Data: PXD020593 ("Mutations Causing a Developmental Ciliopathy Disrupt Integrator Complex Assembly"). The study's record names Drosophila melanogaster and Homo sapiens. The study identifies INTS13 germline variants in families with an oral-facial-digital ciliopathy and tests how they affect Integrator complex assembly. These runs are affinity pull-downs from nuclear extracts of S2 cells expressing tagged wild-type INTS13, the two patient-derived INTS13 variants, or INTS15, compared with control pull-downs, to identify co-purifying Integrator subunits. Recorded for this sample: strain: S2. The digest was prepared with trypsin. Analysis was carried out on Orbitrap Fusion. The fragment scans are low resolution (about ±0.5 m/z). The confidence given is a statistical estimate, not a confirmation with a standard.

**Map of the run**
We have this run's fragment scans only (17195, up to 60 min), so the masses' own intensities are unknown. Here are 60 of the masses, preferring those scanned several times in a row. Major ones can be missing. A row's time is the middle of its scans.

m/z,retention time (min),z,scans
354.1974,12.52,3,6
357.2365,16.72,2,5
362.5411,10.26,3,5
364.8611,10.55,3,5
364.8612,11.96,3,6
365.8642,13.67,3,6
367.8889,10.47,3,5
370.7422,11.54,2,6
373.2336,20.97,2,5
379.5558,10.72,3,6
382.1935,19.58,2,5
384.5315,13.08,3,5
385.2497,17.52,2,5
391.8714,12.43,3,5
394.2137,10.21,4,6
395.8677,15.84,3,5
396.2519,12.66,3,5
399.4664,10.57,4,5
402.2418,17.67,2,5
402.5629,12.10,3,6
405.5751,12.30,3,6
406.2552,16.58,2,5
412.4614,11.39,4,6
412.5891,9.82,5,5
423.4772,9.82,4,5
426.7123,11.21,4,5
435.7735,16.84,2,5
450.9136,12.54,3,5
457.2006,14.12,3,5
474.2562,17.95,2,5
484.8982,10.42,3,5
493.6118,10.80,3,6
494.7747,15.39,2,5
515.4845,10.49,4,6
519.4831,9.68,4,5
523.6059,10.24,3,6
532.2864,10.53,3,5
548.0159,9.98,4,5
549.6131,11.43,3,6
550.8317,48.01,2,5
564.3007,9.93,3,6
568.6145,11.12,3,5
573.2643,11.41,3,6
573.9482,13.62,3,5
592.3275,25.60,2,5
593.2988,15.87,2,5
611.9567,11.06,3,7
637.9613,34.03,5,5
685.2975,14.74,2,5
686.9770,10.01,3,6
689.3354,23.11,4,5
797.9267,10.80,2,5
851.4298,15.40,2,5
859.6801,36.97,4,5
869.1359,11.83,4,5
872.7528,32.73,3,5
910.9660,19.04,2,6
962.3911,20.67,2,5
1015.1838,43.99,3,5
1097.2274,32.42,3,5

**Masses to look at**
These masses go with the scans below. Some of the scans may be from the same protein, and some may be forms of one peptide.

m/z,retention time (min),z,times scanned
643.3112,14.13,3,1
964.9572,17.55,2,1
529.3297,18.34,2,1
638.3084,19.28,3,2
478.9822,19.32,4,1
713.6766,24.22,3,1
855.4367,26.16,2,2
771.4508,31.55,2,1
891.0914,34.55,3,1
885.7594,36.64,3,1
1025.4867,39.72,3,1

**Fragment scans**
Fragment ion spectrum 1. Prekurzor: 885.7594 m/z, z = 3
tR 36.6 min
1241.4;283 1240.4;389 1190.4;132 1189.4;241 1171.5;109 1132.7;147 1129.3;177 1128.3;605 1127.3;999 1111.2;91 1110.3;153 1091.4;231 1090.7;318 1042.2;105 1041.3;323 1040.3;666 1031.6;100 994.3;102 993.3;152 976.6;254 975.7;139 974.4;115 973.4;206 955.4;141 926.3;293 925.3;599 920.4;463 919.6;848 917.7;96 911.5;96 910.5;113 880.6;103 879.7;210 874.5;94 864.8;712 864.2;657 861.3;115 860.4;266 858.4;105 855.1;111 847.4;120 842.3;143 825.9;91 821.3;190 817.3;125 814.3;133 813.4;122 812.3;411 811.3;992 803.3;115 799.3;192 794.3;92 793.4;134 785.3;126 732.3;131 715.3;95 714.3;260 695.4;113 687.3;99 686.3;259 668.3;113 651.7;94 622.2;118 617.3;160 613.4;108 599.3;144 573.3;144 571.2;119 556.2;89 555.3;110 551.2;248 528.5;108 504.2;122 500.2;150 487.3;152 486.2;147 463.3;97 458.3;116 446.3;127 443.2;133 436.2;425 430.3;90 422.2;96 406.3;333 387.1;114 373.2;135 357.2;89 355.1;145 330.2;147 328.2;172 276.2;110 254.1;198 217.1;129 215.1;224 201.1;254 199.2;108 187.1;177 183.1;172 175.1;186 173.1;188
Leading candidate: VTATMLDAGITDLIISDNPYDC(+57.02)TR (prob. 0.99)
Labelled peaks:
ion	m/z
a2	173.1
y1	175.1
b2	201.1
b3-H2O	254.1
y2	276.2
b4-H2O	355.1
b4	373.2
y6++	406.3
y3	436.2
b5-H2O	486.2
b5	504.2
y4	551.2
b6-H2O	599.3
b6	617.3
b13++	651.7
y5	714.3
y5 M+1	715.3
b7	732.3
b8-H2O	785.3
b8	803.3
y6	811.3
y6 M+1	812.3
b9-H2O or y14++	842.3
b9	860.4
b9 M+1	861.3
y7	925.3
y7 M+1	926.3
b10	973.4
b10 M+1	974.4
y8	1040.3
y8 M+1	1041.3
y9	1127.3
y9 M+1	1128.3
b12	1189.4
b12 M+1	1190.4
y10	1240.4
y10 M+1	1241.4

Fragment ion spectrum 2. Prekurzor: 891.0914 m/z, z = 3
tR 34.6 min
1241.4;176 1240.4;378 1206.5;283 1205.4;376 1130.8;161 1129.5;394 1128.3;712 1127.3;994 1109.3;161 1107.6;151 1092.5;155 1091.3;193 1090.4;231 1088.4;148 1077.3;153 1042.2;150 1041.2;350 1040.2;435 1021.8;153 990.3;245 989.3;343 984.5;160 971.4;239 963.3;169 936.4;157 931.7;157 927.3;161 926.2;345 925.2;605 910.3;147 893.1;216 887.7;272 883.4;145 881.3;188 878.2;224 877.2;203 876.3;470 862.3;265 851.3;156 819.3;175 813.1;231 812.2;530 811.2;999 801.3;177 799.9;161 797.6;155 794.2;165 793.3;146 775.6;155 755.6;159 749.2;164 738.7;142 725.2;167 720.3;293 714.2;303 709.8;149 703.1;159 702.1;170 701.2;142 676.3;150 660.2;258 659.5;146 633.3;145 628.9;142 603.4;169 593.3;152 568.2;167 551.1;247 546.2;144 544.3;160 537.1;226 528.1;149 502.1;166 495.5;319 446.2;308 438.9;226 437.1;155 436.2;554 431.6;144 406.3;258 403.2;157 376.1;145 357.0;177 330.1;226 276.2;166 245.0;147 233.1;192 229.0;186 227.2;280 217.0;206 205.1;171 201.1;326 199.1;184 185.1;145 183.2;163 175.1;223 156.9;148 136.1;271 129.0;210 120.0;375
Against scan 1, the neutral mass is about 16.00 Da heavier. Recurring here: that scan's y3, y4, y5, y6, y7, y8, y9 and y10. Shifted by that mass: scan 1's b6 to 633.3, b8 to 819.3, b9 to 876.3, b10 to 989.3, b12 to 1205.4.
Leading candidate: VTATM(+15.99)LDAGITDLIISDNPYDC(+57.02)TR (prob. 0.99)
Labelled peaks:
ion	m/z
immonium Y	136.1
y1	175.1
b2	201.1
y2 or y4++	276.2
y3	436.2
y3 M+1	437.1
b5-H2O	502.1
y4	551.1
b12++	603.4
b6	633.3
y5	714.2
y6-NH3	794.2
b8-H2O	801.3
y6	811.2
y6 M+1	812.2
b8	819.3
b9	876.3
b9 M+1	877.2
y7	925.2
y7 M+1	926.2
b10-H2O	971.4
b10	989.3
b10 M+1	990.3
y8	1040.2
y8 M+1	1041.2
b11	1090.4
b11 M+1	1091.3
y9	1127.3
y9 M+1	1128.3
b12	1205.4
b12 M+1	1206.5
y10	1240.4
y10 M+1	1241.4

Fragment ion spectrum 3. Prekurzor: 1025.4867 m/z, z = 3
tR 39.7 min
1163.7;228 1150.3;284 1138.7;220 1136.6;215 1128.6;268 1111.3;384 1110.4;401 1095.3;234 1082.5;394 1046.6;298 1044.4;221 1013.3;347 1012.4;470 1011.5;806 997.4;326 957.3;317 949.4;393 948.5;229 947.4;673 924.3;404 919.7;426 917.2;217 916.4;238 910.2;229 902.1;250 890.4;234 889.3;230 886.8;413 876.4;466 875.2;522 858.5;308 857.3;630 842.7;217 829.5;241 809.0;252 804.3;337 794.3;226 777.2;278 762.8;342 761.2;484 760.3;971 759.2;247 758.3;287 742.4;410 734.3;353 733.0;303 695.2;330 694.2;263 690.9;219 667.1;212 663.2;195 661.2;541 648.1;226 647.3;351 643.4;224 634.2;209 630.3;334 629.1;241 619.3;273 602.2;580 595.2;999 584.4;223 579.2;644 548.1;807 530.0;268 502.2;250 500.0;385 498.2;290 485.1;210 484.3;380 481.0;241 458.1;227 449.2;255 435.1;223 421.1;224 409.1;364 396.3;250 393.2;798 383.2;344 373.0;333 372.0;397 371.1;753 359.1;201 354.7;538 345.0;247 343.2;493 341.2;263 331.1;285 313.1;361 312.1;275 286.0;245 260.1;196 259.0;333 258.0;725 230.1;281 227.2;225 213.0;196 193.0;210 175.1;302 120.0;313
Leading candidate: IGDYVLVDPSAEEEVC(+57.02)STVSMVVSVSM(+15.99)R (prob. 0.60); else IGDYVLVDPSAEEEVC(+57.02)STVSM(+15.99)VVSVSMR (prob. 0.30)
Too few site-determining ions to place the modification firmly.
Labelled peaks for the leading candidate:
ion	m/z
y1	175.1
a3	258.0
b3	286.0
y3	409.1
a4	421.1
b5	548.1
y5	595.2
b6	661.2
y6	694.2
b7	760.3
b7 M+1	761.2
b15++	809.0
b8-H2O	857.3
b16++	889.3
y8	924.3
y9	1011.5
y9 M+1	1012.4
y10	1110.4

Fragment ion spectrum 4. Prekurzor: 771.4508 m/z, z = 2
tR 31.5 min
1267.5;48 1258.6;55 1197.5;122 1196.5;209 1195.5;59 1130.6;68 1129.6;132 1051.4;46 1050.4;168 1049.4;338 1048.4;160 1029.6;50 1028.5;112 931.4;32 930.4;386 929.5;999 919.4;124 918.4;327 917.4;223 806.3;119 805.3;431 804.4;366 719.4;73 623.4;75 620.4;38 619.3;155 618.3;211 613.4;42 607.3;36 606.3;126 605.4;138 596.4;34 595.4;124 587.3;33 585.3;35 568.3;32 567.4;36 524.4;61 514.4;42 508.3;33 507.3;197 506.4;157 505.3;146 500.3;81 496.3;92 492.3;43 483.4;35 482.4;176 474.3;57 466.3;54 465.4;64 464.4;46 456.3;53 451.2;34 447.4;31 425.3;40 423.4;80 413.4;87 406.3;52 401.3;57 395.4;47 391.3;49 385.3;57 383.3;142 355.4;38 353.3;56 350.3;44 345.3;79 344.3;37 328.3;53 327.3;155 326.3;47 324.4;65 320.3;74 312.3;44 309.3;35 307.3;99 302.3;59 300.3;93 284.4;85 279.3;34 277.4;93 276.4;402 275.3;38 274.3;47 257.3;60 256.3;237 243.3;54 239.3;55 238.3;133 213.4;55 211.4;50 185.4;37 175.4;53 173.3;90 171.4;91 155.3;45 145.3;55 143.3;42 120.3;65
Leading candidate: IGIETVPLLVTVC(+57.02)K (prob. 0.99)
Labelled peaks:
ion	m/z
a3	256.3
b3	284.4
y2	307.3
a4	385.3
y3	406.3
b4	413.4
b5-H2O	496.3
y4	507.3
y4 M+1	508.3
b5	514.4
a6	585.3
b6-H2O	595.4
b6-H2O M+1	596.4
b6	613.4
y6	719.4
b8-H2O	805.3
b8-H2O M+1	806.3
b9-H2O	918.4
b9-H2O M+1	919.4
y8	929.5
y8 M+1	930.4
y9	1028.5
y9 M+1	1029.6
y10	1129.6
y10 M+1	1130.6
y11	1258.6

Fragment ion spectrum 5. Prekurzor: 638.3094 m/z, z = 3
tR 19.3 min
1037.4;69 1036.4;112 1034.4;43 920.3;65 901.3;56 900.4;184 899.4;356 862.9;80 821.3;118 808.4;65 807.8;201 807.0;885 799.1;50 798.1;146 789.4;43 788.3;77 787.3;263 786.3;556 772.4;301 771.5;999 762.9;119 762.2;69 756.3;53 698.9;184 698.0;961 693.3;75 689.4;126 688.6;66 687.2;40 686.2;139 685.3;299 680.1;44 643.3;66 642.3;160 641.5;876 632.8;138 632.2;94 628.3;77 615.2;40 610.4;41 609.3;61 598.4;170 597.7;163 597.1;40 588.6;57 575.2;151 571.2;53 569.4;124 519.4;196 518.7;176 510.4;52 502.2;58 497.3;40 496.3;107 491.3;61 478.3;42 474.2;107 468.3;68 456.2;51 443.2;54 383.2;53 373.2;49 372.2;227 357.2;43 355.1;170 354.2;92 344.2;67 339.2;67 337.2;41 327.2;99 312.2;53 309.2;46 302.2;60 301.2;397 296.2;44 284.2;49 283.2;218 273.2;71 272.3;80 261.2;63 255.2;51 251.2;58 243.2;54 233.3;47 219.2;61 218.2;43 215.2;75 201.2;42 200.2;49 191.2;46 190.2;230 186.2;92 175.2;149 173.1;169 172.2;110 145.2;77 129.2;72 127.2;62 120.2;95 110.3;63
Leading candidate: N(+0.98)GQAFLSGTHLTGGGAMHR (prob. 0.95)
Labelled peaks:
ion	m/z
immonium F	120.2
a2	145.2
b2	173.1
y1	175.2
b3-H2O	283.2
b3	301.2
y2	312.2
b4-H2O	354.2
b4-NH3	355.1
b4	372.2
b4 M+1	373.2
y3	443.2
y4-H2O	496.3
b5-NH3	502.2
y10++	518.7
y11++	569.4
y5	571.2
y12++	597.7
y6	628.3
y13++	641.5
y7	685.3
y7 M+1	686.2
y14++	698.0
y15++	771.5
y8	786.3
y8 M+1	787.3
y16++	807.0
y9 or y18++	899.4
y10	1036.4
y10 M+1	1037.4

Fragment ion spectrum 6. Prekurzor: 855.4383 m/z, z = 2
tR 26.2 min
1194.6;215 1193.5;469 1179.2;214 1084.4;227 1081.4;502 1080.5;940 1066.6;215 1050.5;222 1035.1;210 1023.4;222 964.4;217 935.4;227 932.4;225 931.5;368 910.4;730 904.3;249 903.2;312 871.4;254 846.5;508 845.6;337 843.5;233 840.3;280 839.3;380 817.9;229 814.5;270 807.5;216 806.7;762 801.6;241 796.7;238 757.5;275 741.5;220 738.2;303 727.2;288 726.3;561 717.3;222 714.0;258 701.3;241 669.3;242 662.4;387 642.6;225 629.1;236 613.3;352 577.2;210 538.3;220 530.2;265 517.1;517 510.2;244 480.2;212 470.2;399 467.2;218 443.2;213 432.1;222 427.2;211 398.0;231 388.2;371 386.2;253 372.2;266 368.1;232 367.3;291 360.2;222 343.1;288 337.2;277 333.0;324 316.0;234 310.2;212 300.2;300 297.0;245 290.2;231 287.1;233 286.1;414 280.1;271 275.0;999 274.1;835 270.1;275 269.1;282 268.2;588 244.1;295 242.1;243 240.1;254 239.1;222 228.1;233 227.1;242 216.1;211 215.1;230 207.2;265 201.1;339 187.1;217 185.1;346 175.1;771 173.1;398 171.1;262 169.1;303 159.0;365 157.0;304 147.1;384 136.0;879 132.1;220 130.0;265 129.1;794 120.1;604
Leading candidate: NC(+57.02)LELGLAIGEHLDR (prob. 0.99)
Labelled peaks:
ion	m/z
y1-H2O	157.0
y1	175.1
b2	275.0
y2	290.2
a3	360.2
b3	388.2
b4	517.1
y5 or b6-H2O	669.3
y6	726.3
y6 M+1	727.2
y7	839.3
parent-H2O++	846.5
b8	871.4
y8	910.4
y9 or b10-H2O	1023.4
y10	1080.5
y10 M+1	1081.4
y11	1193.5
y11 M+1	1194.6

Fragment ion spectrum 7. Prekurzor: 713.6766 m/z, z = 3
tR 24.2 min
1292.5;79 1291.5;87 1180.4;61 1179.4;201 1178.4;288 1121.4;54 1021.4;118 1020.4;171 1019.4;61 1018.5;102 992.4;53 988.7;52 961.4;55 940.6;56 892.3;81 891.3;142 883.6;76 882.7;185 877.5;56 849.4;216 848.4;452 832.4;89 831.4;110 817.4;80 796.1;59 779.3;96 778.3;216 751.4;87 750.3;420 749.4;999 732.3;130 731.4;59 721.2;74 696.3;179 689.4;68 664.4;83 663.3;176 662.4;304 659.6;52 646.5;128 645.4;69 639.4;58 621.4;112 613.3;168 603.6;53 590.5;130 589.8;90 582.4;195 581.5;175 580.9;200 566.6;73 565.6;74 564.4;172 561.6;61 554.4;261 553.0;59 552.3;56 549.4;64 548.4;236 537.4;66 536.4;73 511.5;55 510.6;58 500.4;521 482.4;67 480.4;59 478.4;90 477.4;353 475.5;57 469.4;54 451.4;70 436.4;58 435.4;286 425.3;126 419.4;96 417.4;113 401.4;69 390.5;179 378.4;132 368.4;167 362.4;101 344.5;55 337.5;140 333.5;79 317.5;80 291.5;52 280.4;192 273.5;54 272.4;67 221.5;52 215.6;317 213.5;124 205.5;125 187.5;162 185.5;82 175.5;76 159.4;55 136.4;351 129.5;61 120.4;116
Leading candidate: DYRPMDLETGLVSNASGSAR (prob. 0.99)
Labelled peaks:
ion	m/z
immonium Y	136.4
y4	390.5
b3	435.4
b3 M+1	436.4
y5	477.4
y5 M+1	478.4
y6	548.4
y6 M+1	549.4
b10-H2O++	580.9
b10++	589.8
y18+++	621.4
b11++	646.5
y7	662.4
y8-H2O	731.4
y8-NH3	732.3
y8	749.4
y8 M+1	750.3
b6	778.3
b6 M+1	779.3
y9-NH3	831.4
y9	848.4
y9 M+1	849.4
b7	891.3
b7 M+1	892.3
y10	961.4
y11	1018.5
y11 M+1	1019.4
b8	1020.4
b8 M+1	1021.4
b9	1121.4
b10	1178.4
b10 M+1	1179.4
b11	1291.5
b11 M+1	1292.5

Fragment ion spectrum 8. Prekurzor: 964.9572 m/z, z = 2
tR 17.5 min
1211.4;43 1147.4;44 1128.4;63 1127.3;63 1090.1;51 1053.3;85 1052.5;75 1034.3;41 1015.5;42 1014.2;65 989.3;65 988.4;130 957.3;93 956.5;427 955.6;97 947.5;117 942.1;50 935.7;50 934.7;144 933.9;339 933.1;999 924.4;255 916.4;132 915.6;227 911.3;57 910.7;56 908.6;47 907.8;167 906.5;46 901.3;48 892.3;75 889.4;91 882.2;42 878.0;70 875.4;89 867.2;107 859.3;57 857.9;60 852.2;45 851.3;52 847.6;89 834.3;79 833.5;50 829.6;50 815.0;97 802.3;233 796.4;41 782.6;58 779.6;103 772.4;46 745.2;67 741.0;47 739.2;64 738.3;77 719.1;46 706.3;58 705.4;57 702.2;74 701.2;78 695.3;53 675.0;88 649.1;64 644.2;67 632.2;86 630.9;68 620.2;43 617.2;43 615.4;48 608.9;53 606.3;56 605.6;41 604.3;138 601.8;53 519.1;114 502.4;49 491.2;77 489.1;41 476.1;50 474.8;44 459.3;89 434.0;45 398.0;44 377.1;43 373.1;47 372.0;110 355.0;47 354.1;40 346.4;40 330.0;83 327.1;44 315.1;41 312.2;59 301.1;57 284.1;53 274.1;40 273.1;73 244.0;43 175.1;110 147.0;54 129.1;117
Against scan 5, this peptide measures about 15.99 Da heavier. Recurring here: that scan's b3, b4, y1 and y2. Moved by the same mass, divided by the ion's charge: scan 5's y3 to 459.3, y6 to 644.2, y8 to 802.3, y10 to 1052.5, y15++ to 779.6.
Leading candidate: N(+0.98)GQAFLSGTHLTGGGAM(+15.99)HR (prob. 0.75); else NGQ(+0.98)AFLSGTHLTGGGAM(+15.99)HR (prob. 0.15)
Too few site-determining ions to place the modification firmly.
Labelled peaks for the leading candidate:
ion	m/z
y1	175.1
a3	273.1
b3-NH3	284.1
b3	301.1
y2	312.2
b4-H2O	354.1
b4-NH3	355.0
b4	372.0
y3	459.3
a5	491.2
b5	519.1
a6	604.3
b6-NH3	615.4
b6	632.2
y6	644.2
y15++	779.6
y8	802.3
y16++	815.0
b9-H2O	859.3
y18++	907.8
y9	915.6
y9 M+1	916.4
y10	1052.5

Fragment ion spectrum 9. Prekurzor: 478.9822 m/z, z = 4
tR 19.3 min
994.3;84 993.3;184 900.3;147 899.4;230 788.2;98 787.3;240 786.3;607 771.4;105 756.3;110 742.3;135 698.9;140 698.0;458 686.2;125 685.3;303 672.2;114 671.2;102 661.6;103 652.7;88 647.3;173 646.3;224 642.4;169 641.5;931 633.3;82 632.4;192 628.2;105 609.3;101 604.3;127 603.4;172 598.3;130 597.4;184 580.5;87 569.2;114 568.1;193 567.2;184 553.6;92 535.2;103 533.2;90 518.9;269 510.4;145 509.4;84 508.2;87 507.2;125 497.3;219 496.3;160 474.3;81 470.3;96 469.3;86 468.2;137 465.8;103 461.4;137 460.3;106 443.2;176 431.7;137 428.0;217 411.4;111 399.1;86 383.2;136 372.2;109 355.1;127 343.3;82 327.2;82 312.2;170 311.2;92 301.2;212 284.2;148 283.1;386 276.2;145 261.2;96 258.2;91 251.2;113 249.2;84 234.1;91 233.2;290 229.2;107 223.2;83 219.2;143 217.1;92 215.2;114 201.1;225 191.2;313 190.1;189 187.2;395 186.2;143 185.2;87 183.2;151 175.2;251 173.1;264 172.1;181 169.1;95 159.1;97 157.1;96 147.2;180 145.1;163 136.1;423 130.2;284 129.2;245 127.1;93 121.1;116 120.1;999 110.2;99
Same neutral mass as scan 5, at another charge and at about the same time. Shared peaks include that scan's y3, y6, y7, y8, y10++, y13++, y14++ and y15++.
Leading candidate: N(+0.98)GQAFLSGTHLTGGGAMHR (prob. 0.85); else NGQ(+0.98)AFLSGTHLTGGGAMHR (prob. 0.10)
Too few site-determining ions to place the modification firmly.
Labelled peaks for the leading candidate:
ion	m/z
immonium H	110.2
immonium F	120.1
a2	145.1
b2	173.1
y1	175.2
b3-H2O	283.1
b3	301.2
y2	312.2
b4	372.2
y3	443.2
y10++	518.9
y6	628.2
b6 or y13-H2O++	632.4
y13++	641.5
y7	685.3
y7 M+1	686.2
y14++	698.0
y15++	771.4
y8	786.3
y8 M+1	787.3
y9 or y18++	899.4

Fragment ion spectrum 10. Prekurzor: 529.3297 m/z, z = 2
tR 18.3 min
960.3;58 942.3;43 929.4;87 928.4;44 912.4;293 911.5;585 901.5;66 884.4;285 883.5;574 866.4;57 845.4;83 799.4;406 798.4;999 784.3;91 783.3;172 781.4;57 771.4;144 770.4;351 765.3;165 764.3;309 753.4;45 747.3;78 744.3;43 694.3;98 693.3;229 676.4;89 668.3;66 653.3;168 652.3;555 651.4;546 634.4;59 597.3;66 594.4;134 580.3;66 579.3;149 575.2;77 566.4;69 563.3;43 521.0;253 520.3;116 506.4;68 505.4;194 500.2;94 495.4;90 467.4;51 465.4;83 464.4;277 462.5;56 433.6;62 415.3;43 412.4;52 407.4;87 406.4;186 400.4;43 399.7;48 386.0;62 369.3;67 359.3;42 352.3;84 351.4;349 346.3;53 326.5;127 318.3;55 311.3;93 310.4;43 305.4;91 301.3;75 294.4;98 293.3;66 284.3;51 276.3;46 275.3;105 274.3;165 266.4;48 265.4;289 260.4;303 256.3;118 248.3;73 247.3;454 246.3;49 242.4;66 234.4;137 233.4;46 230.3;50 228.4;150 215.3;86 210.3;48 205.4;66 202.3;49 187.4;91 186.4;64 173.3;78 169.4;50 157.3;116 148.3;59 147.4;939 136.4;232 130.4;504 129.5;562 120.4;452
Leading candidate: RPQIVGFLK (prob. 0.99)
Labelled peaks:
ion	m/z
immonium F	120.4
y1	147.4
y2	260.4
y4	464.4
y4 M+1	465.4
b4	495.4
parent-H2O++	520.3
y5	563.3
b5	594.4
b6-NH3	634.4
b6	651.4
y6	676.4
b7	798.4
b7 M+1	799.4
y8	901.5
b8	911.5
b8 M+1	912.4

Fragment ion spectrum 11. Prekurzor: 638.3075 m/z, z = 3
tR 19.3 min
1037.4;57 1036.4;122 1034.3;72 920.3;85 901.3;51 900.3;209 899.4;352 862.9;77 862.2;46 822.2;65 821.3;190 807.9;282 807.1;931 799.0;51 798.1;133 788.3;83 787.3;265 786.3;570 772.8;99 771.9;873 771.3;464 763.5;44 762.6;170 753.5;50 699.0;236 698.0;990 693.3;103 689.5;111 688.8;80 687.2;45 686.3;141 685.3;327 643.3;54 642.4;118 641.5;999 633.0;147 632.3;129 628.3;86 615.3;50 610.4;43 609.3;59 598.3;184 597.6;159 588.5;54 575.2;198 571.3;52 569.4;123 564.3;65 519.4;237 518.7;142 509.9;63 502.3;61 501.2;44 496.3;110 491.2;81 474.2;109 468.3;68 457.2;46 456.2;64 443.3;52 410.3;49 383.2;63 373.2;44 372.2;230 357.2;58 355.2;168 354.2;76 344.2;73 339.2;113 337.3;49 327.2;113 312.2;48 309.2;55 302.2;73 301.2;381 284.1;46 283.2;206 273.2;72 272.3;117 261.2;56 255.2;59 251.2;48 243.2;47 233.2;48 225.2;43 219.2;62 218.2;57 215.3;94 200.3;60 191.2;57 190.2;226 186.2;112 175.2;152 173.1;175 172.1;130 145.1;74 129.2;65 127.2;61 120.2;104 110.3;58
The same neutral mass as scan 9, in a different charge state and at about the same time. Shared peaks include that scan's y3, y6, y7, y8, y10++, y13++, y14++ and y15++.
Leading candidate: N(+0.98)GQAFLSGTHLTGGGAMHR (prob. 0.95)
Labelled peaks:
ion	m/z
immonium H	110.3
immonium F	120.2
a2	145.1
b2	173.1
y1	175.2
b3-H2O	283.2
b3	301.2
y2	312.2
b4-H2O	354.2
b4-NH3	355.2
b4	372.2
b4 M+1	373.2
y3	443.3
y4-H2O	496.3
b5-NH3	502.3
y10++	518.7
b5	519.4
b11++	564.3
y11++	569.4
y5	571.3
y6	628.3
b6	632.3
y13++	641.5
y7	685.3
y7 M+1	686.3
y14++	698.0
y15++	771.3
y8	786.3
y8 M+1	787.3
y16++	807.1
y9 or y18++	899.4
y10	1036.4
y10 M+1	1037.4

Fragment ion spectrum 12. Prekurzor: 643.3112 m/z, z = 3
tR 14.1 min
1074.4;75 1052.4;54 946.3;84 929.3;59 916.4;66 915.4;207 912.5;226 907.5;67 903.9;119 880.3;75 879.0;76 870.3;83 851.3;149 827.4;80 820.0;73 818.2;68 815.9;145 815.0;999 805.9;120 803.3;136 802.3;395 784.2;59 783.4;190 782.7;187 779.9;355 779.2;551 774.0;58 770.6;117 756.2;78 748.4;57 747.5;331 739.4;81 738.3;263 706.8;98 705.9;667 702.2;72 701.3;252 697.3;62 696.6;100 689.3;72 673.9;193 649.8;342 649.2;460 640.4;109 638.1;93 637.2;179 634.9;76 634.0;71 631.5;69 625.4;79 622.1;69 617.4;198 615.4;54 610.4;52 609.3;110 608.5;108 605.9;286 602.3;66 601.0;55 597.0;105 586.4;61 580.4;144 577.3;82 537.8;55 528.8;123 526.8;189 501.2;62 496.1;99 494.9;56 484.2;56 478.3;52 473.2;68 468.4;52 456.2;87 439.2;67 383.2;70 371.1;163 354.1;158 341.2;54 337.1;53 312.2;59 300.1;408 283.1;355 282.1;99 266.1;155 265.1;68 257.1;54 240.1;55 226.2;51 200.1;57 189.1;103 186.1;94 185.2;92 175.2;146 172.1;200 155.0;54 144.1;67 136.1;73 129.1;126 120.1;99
Relative to scan 5, this peptide measures about 15.01 Da heavier. Recurring here: that scan's y1 and y2. Shifted by that mass, divided by the ion's charge: scan 5's y11++ to 577.3, y13++ to 649.2, y14++ to 705.9, y15++ to 779.2, y16++ to 815.0.
Leading candidate: NGQAFLSGTHLTGGGAM(+15.99)HR (prob. 0.99)
Labelled peaks:
ion	m/z
immonium F	120.1
a2	144.1
b2-NH3	155.0
b2	172.1
y1	175.2
b3-H2O	282.1
b3-NH3	283.1
b3	300.1
y2	312.2
b4-NH3	354.1
b4	371.1
b5-NH3	501.2
y10++	526.8
y11++	577.3
parent-H2O+++	637.2
y13-H2O++	640.4
y13++	649.2
y7	701.3
y7 M+1	702.2
y14++	705.9
y15++	779.2
y8	802.3
y8 M+1	803.3
y16++	815.0
y17++	879.0
y18++	907.5
y9	915.4
y9 M+1	916.4
y10	1052.4

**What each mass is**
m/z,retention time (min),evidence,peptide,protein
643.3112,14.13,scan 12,NGQAFLSGTHLTGGGAM(+15.99)HR,Rrp42
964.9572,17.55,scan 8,N(+0.98)GQAFLSGTHLTGGGAM(+15.99)HR (site uncertain),Rrp42
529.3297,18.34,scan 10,RPQIVGFLK,Rrp42
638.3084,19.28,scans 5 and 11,N(+0.98)GQAFLSGTHLTGGGAMHR,Rrp42
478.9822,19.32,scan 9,N(+0.98)GQAFLSGTHLTGGGAMHR (site uncertain),Rrp42
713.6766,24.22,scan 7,DYRPMDLETGLVSNASGSAR,Rrp42
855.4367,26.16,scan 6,NC(+57.02)LELGLAIGEHLDR,Rrp42
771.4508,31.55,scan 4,IGIETVPLLVTVC(+57.02)K,Rrp42
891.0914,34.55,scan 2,VTATM(+15.99)LDAGITDLIISDNPYDC(+57.02)TR,Rrp42
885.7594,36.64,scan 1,VTATMLDAGITDLIISDNPYDC(+57.02)TR,Rrp42
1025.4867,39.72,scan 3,IGDYVLVDPSAEEEVC(+57.02)STVSMVVSVSM(+15.99)R (site uncertain),Rrp42

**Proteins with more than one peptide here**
- Scans 1, 2, 3, 4, 5, 6, 7, 8, 9, 10, 11 and 12: 7 peptides of Ribosomal RNA-processing protein 42 (Rrp42, Q29QQ9). These scans cover residues 31-50, 168-252, 257-271 and 288-296 of its 296 residues.